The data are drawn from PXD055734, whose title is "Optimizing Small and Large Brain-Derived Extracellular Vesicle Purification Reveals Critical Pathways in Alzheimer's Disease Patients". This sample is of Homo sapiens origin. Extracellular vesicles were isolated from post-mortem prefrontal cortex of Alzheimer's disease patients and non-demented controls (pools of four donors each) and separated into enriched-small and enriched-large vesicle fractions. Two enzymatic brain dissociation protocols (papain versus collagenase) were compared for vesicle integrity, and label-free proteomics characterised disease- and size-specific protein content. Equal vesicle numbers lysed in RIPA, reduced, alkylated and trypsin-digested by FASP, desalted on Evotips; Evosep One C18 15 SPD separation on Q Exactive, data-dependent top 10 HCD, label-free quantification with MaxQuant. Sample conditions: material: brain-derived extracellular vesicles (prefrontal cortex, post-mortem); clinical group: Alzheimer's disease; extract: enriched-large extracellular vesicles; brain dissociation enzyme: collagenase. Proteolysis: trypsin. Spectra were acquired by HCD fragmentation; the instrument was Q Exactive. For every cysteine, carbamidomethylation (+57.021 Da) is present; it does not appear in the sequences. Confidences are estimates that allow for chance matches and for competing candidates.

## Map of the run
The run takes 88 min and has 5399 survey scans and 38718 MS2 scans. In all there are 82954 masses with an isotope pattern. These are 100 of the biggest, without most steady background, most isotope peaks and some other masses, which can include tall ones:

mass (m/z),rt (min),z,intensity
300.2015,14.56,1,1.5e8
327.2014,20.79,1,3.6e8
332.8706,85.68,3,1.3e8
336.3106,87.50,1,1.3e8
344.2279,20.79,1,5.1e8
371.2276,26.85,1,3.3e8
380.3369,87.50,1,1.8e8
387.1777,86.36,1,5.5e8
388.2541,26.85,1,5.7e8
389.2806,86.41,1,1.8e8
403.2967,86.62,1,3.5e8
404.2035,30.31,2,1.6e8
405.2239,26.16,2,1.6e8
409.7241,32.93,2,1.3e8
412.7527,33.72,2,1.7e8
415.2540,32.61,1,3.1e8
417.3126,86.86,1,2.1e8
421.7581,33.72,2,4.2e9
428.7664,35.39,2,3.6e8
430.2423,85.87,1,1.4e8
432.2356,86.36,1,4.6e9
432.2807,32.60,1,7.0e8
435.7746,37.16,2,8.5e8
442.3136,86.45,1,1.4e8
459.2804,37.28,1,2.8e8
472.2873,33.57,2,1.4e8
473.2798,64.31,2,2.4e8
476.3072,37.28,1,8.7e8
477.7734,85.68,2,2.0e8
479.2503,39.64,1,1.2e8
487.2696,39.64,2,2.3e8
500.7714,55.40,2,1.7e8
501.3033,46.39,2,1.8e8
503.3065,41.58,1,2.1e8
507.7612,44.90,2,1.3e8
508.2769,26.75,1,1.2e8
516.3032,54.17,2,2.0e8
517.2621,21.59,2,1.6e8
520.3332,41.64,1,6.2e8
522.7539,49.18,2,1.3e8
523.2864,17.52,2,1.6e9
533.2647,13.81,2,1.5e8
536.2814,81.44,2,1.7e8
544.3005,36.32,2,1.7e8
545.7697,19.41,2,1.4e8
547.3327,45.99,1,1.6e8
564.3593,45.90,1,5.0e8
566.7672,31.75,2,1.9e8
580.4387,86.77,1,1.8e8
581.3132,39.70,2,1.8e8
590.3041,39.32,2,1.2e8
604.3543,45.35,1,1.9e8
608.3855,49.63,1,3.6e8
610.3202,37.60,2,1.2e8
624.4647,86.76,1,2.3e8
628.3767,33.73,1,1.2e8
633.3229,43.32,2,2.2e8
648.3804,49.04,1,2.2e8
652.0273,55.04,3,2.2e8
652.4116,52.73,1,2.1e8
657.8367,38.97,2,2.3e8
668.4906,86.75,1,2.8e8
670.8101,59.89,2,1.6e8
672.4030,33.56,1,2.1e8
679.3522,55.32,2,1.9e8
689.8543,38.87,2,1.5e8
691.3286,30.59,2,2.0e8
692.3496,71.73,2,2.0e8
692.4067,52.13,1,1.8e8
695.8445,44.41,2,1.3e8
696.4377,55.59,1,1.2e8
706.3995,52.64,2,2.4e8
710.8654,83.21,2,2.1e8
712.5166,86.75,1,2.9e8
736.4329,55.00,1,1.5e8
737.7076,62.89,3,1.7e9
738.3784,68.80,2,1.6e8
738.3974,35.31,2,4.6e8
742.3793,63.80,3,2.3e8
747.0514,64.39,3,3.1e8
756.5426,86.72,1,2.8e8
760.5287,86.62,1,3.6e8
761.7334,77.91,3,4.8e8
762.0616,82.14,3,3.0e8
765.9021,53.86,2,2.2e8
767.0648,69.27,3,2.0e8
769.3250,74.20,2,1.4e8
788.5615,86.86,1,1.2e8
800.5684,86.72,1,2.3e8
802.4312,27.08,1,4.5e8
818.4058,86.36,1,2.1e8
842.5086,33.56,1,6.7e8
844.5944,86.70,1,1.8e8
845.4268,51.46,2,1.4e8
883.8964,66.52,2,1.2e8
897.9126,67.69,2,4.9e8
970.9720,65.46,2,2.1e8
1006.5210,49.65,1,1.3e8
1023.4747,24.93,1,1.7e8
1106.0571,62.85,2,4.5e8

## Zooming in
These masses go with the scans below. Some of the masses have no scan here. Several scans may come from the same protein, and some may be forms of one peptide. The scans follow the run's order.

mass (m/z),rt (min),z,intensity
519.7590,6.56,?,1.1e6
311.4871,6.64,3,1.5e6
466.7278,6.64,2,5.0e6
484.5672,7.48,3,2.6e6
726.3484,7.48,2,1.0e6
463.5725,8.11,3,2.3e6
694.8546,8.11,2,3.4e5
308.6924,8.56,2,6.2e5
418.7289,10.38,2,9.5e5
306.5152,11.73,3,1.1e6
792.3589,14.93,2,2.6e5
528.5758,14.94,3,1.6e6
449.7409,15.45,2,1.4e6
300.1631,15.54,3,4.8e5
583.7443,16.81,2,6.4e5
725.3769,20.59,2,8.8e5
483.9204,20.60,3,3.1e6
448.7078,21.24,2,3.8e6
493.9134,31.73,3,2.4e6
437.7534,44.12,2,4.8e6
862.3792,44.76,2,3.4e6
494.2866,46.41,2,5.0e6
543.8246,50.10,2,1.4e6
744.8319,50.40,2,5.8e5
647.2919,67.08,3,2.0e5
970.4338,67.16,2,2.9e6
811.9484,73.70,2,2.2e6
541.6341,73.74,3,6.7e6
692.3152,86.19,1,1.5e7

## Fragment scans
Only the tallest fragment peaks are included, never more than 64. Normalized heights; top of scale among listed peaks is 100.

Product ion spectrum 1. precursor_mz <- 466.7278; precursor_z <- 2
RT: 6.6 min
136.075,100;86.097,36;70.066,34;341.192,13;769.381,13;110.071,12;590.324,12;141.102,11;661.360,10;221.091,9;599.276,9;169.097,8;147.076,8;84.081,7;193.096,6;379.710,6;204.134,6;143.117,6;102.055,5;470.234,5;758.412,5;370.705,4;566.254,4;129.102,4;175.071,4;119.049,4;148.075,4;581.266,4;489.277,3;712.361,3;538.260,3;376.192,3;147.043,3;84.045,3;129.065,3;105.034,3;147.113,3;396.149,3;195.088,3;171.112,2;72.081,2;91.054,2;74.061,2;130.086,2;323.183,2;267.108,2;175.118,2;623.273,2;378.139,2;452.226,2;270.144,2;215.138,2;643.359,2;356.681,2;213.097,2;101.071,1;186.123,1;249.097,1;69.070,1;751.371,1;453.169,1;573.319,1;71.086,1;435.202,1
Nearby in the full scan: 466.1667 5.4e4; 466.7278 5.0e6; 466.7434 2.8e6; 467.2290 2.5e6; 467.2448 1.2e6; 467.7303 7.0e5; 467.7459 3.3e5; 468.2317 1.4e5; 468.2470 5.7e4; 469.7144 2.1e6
Peak labels: imm. E-H2O = 84.045; imm. K-NH3 = 84.081; imm. L/I = 86.097; imm. E = 102.055; imm. H = 110.071; y1-H2O = 129.102; y1-NH3 = 130.086; imm. Y = 136.075; int. GI-CO = 143.117; y1 = 147.113; int. GI = 171.112; y2-H2O = 186.123; a2 = 193.096; int. HG = 195.088; y2 = 204.134; b2 = 221.091; int. EH-H2O = 249.097; int. EH = 267.108; y3-H2O = 323.183; y3 = 341.192; y6(2+) = 356.681; y7-H2O(2+) = 376.192; int. EEH-H2O = 378.139; int. EEH = 396.149; y4-H2O = 452.226; int. EEHG = 453.169; y4 = 470.234; y5-H2O = 581.266; y5 = 599.276; y6 = 712.361; y7-H2O = 751.371; y7 = 769.381
Suggested sequence: YGIEEHGK
Estimated confidence: 99%
From: Gap junction alpha-1 protein (GJA1, P17302)
Looks chimeric with: SSPATADKR, charge 2, m/z 466.74; its peaks: b2 = 175.071; y1 = 175.118; y4 = 489.277; y5 = 590.324; y6 = 661.360; y7 = 758.412

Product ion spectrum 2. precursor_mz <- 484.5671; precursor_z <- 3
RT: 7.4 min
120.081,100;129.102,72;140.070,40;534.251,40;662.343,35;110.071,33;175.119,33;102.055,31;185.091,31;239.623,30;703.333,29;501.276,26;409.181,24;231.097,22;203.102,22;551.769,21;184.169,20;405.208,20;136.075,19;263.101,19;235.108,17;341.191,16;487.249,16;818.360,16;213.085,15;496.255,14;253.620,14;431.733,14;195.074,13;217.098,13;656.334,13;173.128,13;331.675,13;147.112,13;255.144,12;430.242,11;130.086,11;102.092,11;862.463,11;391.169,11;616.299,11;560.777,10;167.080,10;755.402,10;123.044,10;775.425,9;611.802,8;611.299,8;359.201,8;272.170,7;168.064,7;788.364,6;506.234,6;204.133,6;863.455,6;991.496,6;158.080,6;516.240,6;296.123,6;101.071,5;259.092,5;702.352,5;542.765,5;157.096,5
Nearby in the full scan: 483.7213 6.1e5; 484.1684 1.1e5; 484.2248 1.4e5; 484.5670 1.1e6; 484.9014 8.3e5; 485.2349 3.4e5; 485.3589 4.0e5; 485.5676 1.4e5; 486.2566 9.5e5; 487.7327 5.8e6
Peak labels: a1 = 102.055; y1 = 175.119; a2 = 203.102; b2-H2O = 213.085; b2 = 231.097; y5(2+) = 331.675; y3 = 405.208; y7(2+) = 431.733; y8-H2O(2+) = 487.249; y8(2+) = 496.255; y4-H2O = 516.240; y4 = 534.251; y9-H2O(2+) = 551.769; y9(2+) = 560.777; y10(2+) = 611.299; y10(2+) M+1 = 611.802; y5 = 662.343; y6 = 775.425; y7 = 862.463; y8 = 991.496
Suggested sequence: ETTEESIKETER
Estimated confidence: 99%
From: Guanine deaminase (GDA, Q9Y2T3)
Looks chimeric with: FDSDAASPR, charge 2, m/z 483.22; its peaks: b2 = 263.101; y2 = 272.170; y3 = 359.201; y4 = 430.242; y5 = 501.276; y6 = 616.299; y7 = 703.333; y8 = 818.360

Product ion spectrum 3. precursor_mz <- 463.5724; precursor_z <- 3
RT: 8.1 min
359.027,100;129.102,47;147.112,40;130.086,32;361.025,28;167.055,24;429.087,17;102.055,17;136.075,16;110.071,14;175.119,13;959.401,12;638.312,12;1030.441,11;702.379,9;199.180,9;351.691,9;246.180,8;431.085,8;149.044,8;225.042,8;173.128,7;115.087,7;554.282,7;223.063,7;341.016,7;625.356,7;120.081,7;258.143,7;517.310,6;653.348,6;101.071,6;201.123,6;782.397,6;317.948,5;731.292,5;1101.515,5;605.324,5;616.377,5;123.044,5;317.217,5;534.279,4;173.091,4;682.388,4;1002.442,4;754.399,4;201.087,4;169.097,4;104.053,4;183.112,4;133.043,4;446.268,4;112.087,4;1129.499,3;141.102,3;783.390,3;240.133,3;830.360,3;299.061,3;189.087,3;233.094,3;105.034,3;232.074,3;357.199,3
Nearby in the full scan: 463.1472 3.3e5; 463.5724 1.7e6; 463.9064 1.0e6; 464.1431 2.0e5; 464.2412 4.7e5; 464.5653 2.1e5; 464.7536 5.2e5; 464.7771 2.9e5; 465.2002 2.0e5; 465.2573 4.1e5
Peak labels: imm. E = 102.055; imm. R-NH3 = 112.087; y1-H2O = 129.102; y1-NH3 = 130.086; y1 = 147.112; a2 = 173.128; b2-H2O = 183.112; b2 = 201.123; y2 = 246.180; y3 = 317.217; y11(2+) = 638.312
Suggested sequence: ISENRDEVEAVK
Estimated confidence: 99%
From: Guanine deaminase (GDA, Q9Y2T3)

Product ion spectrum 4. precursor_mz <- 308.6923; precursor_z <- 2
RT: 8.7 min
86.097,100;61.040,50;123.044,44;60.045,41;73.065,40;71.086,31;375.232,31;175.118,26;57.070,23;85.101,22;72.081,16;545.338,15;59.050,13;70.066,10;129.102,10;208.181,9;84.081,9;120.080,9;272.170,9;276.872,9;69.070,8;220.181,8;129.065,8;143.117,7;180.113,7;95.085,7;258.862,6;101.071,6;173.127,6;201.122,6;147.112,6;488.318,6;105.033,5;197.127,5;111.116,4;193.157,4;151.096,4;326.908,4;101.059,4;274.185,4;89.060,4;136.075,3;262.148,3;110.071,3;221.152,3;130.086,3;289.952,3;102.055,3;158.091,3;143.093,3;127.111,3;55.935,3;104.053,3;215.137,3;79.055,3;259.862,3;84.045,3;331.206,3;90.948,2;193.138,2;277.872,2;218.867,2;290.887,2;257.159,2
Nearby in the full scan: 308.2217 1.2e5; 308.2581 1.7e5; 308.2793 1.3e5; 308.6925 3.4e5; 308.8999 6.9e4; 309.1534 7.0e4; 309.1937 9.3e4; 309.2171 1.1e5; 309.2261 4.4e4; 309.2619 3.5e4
Peak labels: imm. K-NH3 = 84.081; a2 = 101.071; b2 = 129.065; y1-H2O = 129.102; y1-NH3 = 130.086; y1 = 147.112; y2-NH3 = 201.122; y5 = 488.318; y6 = 545.338
Suggested sequence: AGAAKAK
Estimated confidence: 85%
From: Histone H1.4 (H1-4, P10412) (or a close relative)

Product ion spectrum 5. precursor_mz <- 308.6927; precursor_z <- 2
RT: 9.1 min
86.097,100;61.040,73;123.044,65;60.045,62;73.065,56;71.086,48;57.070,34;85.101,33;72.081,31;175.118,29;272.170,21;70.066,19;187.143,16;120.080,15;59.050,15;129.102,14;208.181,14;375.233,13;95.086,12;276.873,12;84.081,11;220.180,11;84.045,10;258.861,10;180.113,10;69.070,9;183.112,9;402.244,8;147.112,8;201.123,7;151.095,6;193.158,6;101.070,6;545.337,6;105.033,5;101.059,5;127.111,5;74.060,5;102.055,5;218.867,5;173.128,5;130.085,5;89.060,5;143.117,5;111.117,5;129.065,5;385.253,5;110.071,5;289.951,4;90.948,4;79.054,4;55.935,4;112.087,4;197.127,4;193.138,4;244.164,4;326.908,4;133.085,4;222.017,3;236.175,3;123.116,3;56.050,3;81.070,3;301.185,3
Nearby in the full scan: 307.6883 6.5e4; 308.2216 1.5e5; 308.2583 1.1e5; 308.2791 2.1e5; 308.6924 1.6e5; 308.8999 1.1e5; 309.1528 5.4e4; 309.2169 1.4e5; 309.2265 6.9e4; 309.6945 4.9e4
Same precursor as scan 4 and at about the same time. Shared peaks include that scan's b2, y1 and y6.
Peak labels: imm. K-NH3 = 84.081; a2 = 101.070; b2 = 129.065; y1-H2O = 129.102; y1-NH3 = 130.085; y1 = 147.112; y2-NH3 = 201.123; y6 = 545.337
Suggested sequence: AGAAKAK
Estimated confidence: 80%
From: Histone H1.4 (H1-4, P10412) (or a close relative), if the peptide is right

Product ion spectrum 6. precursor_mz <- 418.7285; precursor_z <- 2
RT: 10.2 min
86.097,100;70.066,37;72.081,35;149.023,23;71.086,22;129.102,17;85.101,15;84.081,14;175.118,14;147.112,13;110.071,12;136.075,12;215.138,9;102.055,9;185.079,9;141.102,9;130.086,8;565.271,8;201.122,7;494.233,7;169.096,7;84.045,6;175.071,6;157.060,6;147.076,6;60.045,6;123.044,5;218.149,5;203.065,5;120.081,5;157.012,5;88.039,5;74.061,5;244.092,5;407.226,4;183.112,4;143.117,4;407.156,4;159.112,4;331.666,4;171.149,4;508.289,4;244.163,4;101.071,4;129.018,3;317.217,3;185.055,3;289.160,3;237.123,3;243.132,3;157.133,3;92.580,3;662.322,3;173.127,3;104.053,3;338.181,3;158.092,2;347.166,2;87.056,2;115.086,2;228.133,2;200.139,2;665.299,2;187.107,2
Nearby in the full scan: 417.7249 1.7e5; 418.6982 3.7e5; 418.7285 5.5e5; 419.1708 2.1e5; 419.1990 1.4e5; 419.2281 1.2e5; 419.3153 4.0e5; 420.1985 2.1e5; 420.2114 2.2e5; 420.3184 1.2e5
Peak labels: imm. V = 72.081; imm. E-H2O = 84.045; imm. K-NH3 = 84.081; imm. L/I = 86.097; imm. N = 87.056; imm. E = 102.055; y1-H2O = 129.102; y1-NH3 = 130.086; imm. Y = 136.075; y1 = 147.112; a2 = 200.139; y2-NH3 = 201.122; y2 = 218.149; b2 = 228.133; y3 = 317.217; int. NEY = 407.156
Suggested sequence: LNEYVAK
Estimated confidence: 90%
From: Leukocyte surface antigen CD53 (CD53, P19397)
Looks chimeric with: SSPAFGDR, charge 2, m/z 418.70; its peaks: b2 = 175.071; y1 = 175.118; y3 = 347.166; y4 = 494.233; y5 = 565.271; y6 = 662.322

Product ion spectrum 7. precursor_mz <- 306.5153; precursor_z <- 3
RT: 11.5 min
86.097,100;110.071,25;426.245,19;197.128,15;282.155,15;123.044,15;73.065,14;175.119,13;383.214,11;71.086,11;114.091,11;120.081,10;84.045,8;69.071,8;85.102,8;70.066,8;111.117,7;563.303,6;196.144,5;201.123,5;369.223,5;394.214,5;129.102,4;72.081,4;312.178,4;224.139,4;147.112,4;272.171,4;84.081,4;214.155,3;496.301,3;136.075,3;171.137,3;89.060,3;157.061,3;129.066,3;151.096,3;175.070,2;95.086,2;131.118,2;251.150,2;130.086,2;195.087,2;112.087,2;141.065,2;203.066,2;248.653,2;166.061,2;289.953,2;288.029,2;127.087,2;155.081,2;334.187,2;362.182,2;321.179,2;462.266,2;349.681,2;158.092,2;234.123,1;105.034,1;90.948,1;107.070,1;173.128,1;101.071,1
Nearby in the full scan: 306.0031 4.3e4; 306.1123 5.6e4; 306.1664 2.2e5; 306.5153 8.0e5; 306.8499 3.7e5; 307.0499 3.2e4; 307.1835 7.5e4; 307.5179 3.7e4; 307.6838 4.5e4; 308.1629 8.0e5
Peak labels: imm. P = 70.066; imm. Q-NH3 = 84.045; imm. L/I = 86.097; imm. Q = 101.071; imm. H = 110.071; imm. R-NH3 = 112.087; int. GP-CO = 127.087; int. GP = 155.081; y1-NH3 = 158.092; y1 = 175.119; int. HG = 195.087; a2 = 214.155; b2-H2O = 224.139; int. LH = 251.150; y2 = 272.171; y5(2+) = 282.155; y3 = 369.223; y7-NH3(2+) = 394.214; y4 = 426.245; y5 = 563.303
Suggested sequence: IQLHGPPR
Estimated confidence: 99%
From: Basigin (BSG, P35613)

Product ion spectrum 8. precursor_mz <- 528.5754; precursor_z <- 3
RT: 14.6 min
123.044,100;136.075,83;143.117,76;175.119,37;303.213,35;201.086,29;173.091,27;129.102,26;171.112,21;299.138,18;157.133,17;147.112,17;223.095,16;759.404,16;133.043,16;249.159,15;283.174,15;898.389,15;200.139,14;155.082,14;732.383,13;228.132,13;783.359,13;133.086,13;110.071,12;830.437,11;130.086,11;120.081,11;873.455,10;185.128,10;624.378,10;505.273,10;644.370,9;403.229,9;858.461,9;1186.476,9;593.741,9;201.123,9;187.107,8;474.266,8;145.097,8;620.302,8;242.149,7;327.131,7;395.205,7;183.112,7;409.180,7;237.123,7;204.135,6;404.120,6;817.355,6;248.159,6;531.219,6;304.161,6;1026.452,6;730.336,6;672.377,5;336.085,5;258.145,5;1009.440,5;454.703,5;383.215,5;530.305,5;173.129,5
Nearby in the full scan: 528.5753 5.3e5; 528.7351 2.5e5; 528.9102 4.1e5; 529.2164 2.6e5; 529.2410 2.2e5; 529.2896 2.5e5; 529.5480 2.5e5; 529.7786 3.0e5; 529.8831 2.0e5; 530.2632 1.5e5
Peak labels: imm. C(cam) = 133.043; imm. Y = 136.075; a2 = 143.117; b2 = 171.112; y1 = 175.119; a3 = 200.139; b3 = 228.132; y2 = 303.213; int. CQD = 404.120; y4 = 505.273; y9(2+) = 593.741; y5 = 620.302; y6 = 783.359; y7 = 898.389; y8 = 1026.452; y9 = 1186.476
Suggested sequence: AVGGICQDYDSDKR
Estimated confidence: 99%
From: Copine-6 (CPNE6, O95741)

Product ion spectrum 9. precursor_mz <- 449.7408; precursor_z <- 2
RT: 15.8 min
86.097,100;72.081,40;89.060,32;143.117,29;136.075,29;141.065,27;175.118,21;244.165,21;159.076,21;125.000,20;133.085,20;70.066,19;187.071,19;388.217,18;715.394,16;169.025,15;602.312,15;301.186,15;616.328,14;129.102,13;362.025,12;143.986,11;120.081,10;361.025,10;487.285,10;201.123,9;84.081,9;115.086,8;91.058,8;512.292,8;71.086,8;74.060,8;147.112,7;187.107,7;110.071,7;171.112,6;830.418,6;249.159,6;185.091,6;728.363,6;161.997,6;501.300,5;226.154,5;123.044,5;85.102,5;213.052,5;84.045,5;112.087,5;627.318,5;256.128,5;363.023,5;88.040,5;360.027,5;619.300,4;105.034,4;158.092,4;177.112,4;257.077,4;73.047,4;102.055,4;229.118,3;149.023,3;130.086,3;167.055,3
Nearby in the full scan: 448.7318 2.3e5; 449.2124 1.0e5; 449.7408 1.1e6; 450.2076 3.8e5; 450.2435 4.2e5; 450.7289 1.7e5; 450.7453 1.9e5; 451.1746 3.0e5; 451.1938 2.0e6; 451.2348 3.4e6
Peak labels: imm. T = 74.060; imm. L/I = 86.097; imm. D = 88.040; imm. H = 110.071; imm. R-NH3 = 112.087; a2 = 143.117; y1-NH3 = 158.092; b2 = 171.112; y1 = 175.118; a3 = 244.165; y4 = 512.292; y5 = 627.318; y6 = 728.363
Suggested sequence: GLTDSIHR
Estimated confidence: 98%
From: Leukocyte surface antigen CD53 (CD53, P19397)

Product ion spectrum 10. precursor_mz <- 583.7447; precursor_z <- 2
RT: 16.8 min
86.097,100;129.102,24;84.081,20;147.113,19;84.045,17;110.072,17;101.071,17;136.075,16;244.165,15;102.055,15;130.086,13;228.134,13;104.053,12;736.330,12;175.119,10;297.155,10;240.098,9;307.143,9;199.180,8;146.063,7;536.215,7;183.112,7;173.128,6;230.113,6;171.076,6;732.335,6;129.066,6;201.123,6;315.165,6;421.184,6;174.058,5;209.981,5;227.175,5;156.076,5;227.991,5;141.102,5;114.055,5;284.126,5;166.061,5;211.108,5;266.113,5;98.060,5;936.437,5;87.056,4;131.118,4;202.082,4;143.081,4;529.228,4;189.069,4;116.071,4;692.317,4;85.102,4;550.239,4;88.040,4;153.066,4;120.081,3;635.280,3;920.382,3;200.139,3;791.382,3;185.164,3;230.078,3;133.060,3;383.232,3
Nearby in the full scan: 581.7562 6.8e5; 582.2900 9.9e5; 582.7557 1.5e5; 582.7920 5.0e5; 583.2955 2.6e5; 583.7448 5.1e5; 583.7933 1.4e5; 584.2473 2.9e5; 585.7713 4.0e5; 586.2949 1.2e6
Peak labels: imm. E-H2O = 84.045; imm. K-NH3 = 84.081; imm. D = 88.040; imm. Q = 101.071; imm. E = 102.055; imm. M = 104.053; y1-H2O = 129.102; y1-NH3 = 130.086; a1 = 146.063; y1 = 147.113; b1 = 174.058; y6 = 736.330
Suggested sequence: (ac)-MEQQDQSMK
Estimated confidence: 90%
From: Solute carrier family 2, facilitated glucose transporter member 5 (SLC2A5, P22732)
Looks chimeric with: INSITVDNCK, charge 2, m/z 582.29; its peaks: b2 = 228.134; y2 = 307.143; b3 = 315.165; y3 = 421.184; y4 = 536.215; y5 = 635.280

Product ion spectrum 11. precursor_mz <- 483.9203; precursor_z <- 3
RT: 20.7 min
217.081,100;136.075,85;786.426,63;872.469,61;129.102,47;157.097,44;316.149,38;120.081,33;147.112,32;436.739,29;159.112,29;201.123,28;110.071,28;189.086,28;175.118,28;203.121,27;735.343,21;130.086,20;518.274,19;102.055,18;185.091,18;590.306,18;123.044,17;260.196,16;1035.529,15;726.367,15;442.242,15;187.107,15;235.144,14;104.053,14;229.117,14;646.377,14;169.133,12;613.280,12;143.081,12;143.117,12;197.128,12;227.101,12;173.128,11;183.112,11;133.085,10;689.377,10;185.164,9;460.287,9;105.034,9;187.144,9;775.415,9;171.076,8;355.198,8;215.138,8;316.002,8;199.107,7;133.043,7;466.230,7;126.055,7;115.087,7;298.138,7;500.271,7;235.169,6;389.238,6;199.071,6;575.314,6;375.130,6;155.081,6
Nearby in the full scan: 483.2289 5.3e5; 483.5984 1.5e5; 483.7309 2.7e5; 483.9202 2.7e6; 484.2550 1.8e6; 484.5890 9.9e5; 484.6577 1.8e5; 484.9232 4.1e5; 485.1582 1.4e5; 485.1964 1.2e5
Peak labels: imm. E = 102.055; y1-H2O = 129.102; y1-NH3 = 130.086; imm. Y = 136.075; y1 = 147.112; a2 = 159.112; b2 = 187.107; y2 = 260.196; b3-H2O = 298.138; b3 = 316.149; int. PEK = 355.198; y3 = 389.238; y7(2+) = 436.739; y4-H2O = 500.271; y4 = 518.274; int. PEKEE = 613.280; y5 = 646.377; int. PEKEEL = 726.367; y6 = 775.415; y7 = 872.469; y8 = 1035.529
Suggested sequence: VSEVYPEKEELK
Estimated confidence: 99%
From: Solute carrier family 2, facilitated glucose transporter member 5 (SLC2A5, P22732)

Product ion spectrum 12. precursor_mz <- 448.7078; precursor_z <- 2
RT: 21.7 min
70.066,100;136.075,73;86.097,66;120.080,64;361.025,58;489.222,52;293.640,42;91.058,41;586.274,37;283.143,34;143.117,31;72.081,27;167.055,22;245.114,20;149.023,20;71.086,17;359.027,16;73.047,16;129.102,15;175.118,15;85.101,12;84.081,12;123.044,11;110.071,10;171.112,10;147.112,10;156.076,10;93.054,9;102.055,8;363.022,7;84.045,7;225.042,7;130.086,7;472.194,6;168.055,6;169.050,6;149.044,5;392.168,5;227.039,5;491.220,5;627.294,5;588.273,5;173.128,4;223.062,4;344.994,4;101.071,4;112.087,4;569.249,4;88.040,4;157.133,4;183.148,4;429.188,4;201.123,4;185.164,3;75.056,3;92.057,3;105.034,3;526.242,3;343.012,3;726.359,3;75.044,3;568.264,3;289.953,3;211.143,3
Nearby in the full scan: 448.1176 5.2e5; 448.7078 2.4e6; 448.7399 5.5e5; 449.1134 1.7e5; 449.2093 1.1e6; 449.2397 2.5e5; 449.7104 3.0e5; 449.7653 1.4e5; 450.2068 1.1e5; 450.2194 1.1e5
Peak labels: imm. P = 70.066; imm. R-NH3 = 112.087; imm. F = 120.080; imm. Y = 136.075; y1 = 175.118; y4(2+) = 245.114; a2 = 283.143; y5(2+) = 293.640; y3 = 392.168; y4-NH3 = 472.194; y4 = 489.222; y5-NH3 = 569.249; y5 = 586.274
Suggested sequence: FYPPGCR
Estimated confidence: 95%
From: Thiol S-methyltransferase TMT1A (TMT1A, Q9H8H3) (or a close relative)

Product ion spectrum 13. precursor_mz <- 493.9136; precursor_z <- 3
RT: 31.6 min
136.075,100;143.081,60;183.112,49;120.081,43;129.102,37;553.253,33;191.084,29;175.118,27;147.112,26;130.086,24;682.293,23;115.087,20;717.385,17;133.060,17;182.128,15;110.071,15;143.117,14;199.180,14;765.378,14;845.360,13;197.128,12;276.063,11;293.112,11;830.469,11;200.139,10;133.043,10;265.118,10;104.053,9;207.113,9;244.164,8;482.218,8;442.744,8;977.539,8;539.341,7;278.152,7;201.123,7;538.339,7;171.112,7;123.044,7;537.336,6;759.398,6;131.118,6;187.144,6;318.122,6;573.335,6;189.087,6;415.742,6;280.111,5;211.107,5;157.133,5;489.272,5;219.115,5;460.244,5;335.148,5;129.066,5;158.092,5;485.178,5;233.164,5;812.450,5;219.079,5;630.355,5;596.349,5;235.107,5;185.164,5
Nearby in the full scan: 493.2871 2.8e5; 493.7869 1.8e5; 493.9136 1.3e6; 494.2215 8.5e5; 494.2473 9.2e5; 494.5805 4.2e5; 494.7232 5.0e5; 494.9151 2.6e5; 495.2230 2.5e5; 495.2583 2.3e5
Peak labels: imm. F = 120.081; y1-H2O = 129.102; y1-NH3 = 130.086; imm. C(cam) = 133.043; y1 = 147.112; a2 = 200.139; b2-NH3 = 211.107; y7(2+) = 415.742; b4-H2O = 485.178; y8(2+) = 489.272; y5 = 630.355; y6 = 717.385; y7 = 830.469; y8 = 977.539
Suggested sequence: QVDCFLSRPTEK
Estimated confidence: 90%
From: Gap junction alpha-1 protein (GJA1, P17302)

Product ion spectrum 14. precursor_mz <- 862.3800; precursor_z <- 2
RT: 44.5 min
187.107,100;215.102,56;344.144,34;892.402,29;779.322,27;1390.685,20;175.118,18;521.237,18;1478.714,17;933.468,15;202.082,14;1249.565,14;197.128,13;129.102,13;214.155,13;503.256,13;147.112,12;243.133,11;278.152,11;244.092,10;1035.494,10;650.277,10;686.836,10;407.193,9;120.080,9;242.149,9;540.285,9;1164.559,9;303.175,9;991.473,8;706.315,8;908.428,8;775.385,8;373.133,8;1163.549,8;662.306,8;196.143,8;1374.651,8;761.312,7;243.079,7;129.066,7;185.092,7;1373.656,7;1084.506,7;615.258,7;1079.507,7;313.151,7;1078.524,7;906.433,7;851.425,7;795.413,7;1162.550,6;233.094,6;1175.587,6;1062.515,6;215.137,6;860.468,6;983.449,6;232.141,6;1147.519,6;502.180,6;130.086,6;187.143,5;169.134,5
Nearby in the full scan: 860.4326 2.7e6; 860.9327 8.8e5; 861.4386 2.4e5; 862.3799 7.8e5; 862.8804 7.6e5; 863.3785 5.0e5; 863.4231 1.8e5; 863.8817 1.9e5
Peak labels: y1-H2O = 129.102; y1-NH3 = 130.086; y1 = 147.112; a2 = 187.107; int. NS = 202.082; b2 = 215.102; int. IE-CO = 215.137; int. IE = 243.133; int. EN = 244.092; y2 = 278.152; b3 = 344.144; int. EEN = 373.133; y3 = 407.193; int. EENE = 502.180; y4 = 521.237; y5 = 650.277; y6-H2O = 761.312; y6 = 779.322; y7 = 892.402; y8 = 991.473; y11 = 1249.565
Suggested sequence: DVEMGNSVIEENEMK
Estimated confidence: 99%
From: Excitatory amino acid transporter 1 (SLC1A3, P43003)

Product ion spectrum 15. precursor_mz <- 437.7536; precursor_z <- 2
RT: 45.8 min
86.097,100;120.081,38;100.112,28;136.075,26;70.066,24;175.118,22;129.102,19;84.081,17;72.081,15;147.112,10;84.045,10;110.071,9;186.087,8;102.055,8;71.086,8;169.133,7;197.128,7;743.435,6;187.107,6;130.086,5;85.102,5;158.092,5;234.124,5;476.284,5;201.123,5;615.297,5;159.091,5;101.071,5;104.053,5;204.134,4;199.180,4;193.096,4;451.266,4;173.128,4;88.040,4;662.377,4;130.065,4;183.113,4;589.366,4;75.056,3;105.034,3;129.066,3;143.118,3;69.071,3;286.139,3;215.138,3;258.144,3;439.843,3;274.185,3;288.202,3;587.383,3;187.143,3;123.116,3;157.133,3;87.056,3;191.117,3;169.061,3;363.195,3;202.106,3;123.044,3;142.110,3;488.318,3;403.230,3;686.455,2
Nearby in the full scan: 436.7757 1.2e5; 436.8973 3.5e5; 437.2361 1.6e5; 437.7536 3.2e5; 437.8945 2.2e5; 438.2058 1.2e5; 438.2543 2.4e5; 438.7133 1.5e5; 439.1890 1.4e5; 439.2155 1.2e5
Peak labels: imm. L/I = 86.097; a1 = 88.040; y1-NH3 = 158.092; y1 = 175.118; a3 = 258.144; b3 = 286.139; y3 = 363.195; y4 = 476.284; y5 = 589.366
Suggested sequence: DGLILTSR
Estimated confidence: 60%
From: Parkinson disease protein 7 (PARK7, Q99497), if the peptide is right

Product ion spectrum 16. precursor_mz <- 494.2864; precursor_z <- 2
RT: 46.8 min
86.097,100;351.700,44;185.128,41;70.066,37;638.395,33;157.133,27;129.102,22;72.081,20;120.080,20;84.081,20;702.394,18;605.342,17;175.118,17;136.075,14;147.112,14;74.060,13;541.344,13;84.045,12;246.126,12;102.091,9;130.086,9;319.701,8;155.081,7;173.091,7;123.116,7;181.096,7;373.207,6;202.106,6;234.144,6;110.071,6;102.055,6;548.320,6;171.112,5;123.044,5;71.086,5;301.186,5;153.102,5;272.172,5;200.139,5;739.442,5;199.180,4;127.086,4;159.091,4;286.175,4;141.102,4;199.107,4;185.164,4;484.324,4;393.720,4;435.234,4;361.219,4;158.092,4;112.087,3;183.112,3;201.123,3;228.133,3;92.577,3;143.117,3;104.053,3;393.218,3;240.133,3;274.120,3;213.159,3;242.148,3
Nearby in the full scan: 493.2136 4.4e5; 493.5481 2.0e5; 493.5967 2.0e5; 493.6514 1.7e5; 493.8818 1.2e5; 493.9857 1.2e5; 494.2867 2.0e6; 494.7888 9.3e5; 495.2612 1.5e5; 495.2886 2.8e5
Peak labels: imm. P = 70.066; imm. T = 74.060; imm. L/I = 86.097; imm. M = 104.053; imm. R-NH3 = 112.087; int. PG-CO = 127.086; int. GL-CO = 143.117; int. PG = 155.081; a2 = 157.133; y1-NH3 = 158.092; int. GL = 171.112; int. AT = 173.091; y1 = 175.118; int. TP-H2O = 181.096; b2 = 185.128; int. TP = 199.107; b3 = 286.175; y6-CH4SO(2+) = 319.701; y6(2+) = 351.700; y7-H2O(2+) = 393.218; y3 = 435.234; y4-CH4SO = 484.324; y5-CH4SO = 541.344; y4 = 548.320; y5 = 605.342; y6-CH4SO = 638.395; y6 = 702.394; y7-CH4SO = 739.442
Suggested sequence: LATPGLM(ox)IR
Estimated confidence: 99%
From: Sodium/potassium-transporting ATPase subunit beta-2 (ATP1B2, P14415)

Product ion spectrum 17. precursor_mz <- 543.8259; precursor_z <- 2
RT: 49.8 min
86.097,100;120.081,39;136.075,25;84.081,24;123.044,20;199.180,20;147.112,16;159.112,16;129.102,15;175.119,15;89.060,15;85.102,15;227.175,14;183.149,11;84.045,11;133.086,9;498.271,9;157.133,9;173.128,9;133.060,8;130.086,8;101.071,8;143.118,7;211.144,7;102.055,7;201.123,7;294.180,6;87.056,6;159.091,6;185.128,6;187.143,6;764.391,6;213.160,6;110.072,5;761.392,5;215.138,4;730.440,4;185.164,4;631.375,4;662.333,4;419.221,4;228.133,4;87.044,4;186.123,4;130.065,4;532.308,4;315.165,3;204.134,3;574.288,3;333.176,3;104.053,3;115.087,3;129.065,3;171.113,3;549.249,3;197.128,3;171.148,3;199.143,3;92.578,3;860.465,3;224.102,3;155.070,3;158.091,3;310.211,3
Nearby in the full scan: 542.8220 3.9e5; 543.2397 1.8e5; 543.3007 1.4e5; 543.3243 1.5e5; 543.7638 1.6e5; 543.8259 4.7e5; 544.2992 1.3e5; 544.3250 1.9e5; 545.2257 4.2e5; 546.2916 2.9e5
Peak labels: imm. E-H2O = 84.045; imm. K-NH3 = 84.081; imm. L/I = 86.097; imm. E = 102.055; y1-H2O = 129.102; y1-NH3 = 130.086; y1 = 147.112; a2 = 199.180; b2 = 227.175; y3-H2O = 315.165; y3 = 333.176; y5 = 549.249; y6 = 662.333; y8 = 860.465
Suggested sequence: ILVVITDGEK
Estimated confidence: 98%
From: Integrin alpha-M (ITGAM, P11215)

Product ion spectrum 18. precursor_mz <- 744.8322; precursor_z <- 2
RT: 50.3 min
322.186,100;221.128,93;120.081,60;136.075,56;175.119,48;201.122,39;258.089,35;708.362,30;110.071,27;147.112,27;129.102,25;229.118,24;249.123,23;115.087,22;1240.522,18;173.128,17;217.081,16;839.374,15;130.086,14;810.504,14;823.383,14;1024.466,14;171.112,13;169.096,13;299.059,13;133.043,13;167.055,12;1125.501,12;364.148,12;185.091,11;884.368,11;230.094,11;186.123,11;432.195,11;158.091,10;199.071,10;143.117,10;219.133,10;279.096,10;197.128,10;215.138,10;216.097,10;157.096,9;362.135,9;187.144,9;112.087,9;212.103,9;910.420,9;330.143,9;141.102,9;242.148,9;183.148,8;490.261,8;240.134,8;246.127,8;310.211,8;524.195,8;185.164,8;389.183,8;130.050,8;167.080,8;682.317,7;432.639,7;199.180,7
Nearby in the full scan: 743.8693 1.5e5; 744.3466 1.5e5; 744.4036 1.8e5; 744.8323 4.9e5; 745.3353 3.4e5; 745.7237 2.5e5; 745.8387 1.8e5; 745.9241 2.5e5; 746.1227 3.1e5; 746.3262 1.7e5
Peak labels: imm. R-NH3 = 112.087; imm. F = 120.081; y1-NH3 = 158.091; y1 = 175.119; a2 = 221.128; b2 = 249.123; y2 = 322.186; b3 = 364.148; y6 = 708.362; y7 = 823.383; y8 = 910.420; y9 = 1024.466; y10 = 1125.501; y11 = 1240.522
Suggested sequence: TFDTNSDGTIDFR
Estimated confidence: 99%
From: Neuron-specific calcium-binding protein hippocalcin (HPCA, P84074)

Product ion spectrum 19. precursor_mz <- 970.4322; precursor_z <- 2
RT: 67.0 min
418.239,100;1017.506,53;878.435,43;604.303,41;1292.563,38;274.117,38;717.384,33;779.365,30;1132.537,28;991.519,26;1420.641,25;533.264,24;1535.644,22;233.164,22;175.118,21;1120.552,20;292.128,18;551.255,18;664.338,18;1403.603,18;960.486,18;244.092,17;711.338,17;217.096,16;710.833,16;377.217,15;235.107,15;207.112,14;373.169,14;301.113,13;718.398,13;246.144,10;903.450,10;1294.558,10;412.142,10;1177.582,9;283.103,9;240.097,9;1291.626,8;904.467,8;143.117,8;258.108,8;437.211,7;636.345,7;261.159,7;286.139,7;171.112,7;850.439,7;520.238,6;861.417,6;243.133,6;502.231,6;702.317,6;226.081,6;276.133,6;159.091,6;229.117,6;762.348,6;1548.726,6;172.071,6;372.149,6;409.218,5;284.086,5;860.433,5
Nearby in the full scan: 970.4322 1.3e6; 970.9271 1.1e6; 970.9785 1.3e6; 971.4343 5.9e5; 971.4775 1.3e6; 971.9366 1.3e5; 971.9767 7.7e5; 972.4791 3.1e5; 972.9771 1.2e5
Peak labels: int. GL-CO = 143.117; imm. W = 159.091; int. GL = 171.112; y1 = 175.118; a2 = 207.112; b2-H2O = 217.096; int. LD = 229.117; b2 = 235.107; int. DQ = 244.092; b3-H2O = 274.117; int. GLD = 286.139; b3 = 292.128; int. SGLD = 373.169; y4 = 418.239; b5-H2O = 502.231; b5 = 520.238; y5 = 533.264; y6 = 604.303; y7 = 717.384; y9 = 960.486; y10 = 1017.506; y11 = 1132.537; y12 = 1292.563; y13-NH3 = 1403.603; y14 = 1535.644
Suggested sequence: FSGLDQCDGGWLADGSVR
Estimated confidence: 99%
From: Hyaluronan and proteoglycan link protein 2 (HAPLN2, Q9GZV7)

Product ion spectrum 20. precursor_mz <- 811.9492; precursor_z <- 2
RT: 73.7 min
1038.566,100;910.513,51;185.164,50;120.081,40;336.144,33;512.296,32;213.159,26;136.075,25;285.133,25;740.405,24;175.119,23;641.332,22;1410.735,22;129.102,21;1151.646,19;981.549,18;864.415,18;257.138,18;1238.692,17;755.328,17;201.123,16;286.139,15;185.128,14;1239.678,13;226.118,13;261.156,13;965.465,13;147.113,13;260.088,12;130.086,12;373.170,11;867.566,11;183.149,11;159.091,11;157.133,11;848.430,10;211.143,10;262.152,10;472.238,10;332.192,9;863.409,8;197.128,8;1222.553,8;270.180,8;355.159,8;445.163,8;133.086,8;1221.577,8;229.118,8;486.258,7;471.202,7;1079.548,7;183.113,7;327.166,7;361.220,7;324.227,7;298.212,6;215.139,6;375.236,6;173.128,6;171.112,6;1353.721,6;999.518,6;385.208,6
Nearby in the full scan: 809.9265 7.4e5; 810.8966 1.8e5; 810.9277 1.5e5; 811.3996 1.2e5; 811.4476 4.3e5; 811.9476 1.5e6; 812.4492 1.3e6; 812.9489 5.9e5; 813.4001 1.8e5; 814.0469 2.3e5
Peak labels: int. LG = 171.112; int. SL-CO = 173.128; y1 = 175.119; int. SL-H2O = 183.113; a2 = 185.164; int. SL = 201.123; b2 = 213.159; int. VE = 229.118; int. GDS = 260.088; y2 = 262.152; b3 = 270.180; int. LGD = 286.139; int. LGDS = 373.170; y3 = 375.236; b4 = 385.208; b5 = 472.238; y4 = 512.296; y5 = 641.332; y6 = 740.405; y8 = 910.513; y9 = 981.549; y10 = 1038.566; y11 = 1151.646; y12 = 1238.692; y13 = 1353.721; y14 = 1410.735
Suggested sequence: VLGDSLGAGIVEHLSR
Estimated confidence: 99%
From: Excitatory amino acid transporter 1 (SLC1A3, P43003)

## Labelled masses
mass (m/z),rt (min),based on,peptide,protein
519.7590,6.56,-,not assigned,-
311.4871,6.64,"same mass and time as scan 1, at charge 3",YGIEEHGK,GJA1
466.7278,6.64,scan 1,YGIEEHGK,GJA1
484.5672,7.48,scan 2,ETTEESIKETER,GDA
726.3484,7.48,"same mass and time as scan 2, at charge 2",ETTEESIKETER,GDA
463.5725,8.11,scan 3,ISENRDEVEAVK,GDA
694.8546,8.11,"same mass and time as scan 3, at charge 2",ISENRDEVEAVK,GDA
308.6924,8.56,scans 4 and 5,AGAAKAK,H1-4 (or a close relative)
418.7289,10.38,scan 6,LNEYVAK,CD53
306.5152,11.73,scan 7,IQLHGPPR,BSG
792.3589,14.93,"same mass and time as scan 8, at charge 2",AVGGICQDYDSDKR,CPNE6
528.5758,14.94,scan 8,AVGGICQDYDSDKR,CPNE6
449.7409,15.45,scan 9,GLTDSIHR,CD53
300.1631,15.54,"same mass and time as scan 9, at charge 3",GLTDSIHR,CD53
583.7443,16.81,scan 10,(ac)-MEQQDQSMK,SLC2A5
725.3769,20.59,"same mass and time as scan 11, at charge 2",VSEVYPEKEELK,SLC2A5
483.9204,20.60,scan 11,VSEVYPEKEELK,SLC2A5
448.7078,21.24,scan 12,FYPPGCR,TMT1A (or a close relative)
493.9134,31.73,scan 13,QVDCFLSRPTEK,GJA1
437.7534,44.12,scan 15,DGLILTSR (uncertain),"PARK7, if the peptide is right"
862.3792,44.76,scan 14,DVEMGNSVIEENEMK,SLC1A3
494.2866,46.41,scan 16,LATPGLM(ox)IR,ATP1B2
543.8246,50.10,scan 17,ILVVITDGEK,ITGAM
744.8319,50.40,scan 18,TFDTNSDGTIDFR,HPCA
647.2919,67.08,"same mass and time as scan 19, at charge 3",FSGLDQCDGGWLADGSVR,HAPLN2
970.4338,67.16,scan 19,FSGLDQCDGGWLADGSVR,HAPLN2
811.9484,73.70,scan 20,VLGDSLGAGIVEHLSR,SLC1A3
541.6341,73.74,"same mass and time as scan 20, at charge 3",VLGDSLGAGIVEHLSR,SLC1A3
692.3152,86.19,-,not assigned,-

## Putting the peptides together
- Scans 1 and 13: 2 peptides of Gap junction alpha-1 protein (GJA1, P17302). These scans cover residues 137-144 and 195-206 of its 382 residues.
- Scans 2 and 3: 2 peptides of Guanine deaminase (GDA, Q9Y2T3). These scans cover residues 182-193 and 241-252 of its 454 residues.
- Scans 6 and 9: 2 peptides of Leukocyte surface antigen CD53 (CD53, P19397). These scans cover residues 110-124 of its 219 residues.
- Scans 10 and 11: 2 peptides of Solute carrier family 2, facilitated glucose transporter member 5 (SLC2A5, P22732). These scans cover residues 1-9 and 481-492 of its 501 residues.
- Scans 14 and 20: 2 peptides of Excitatory amino acid transporter 1 (SLC1A3, P43003). These scans cover residues 484-499 and 506-520 of its 542 residues.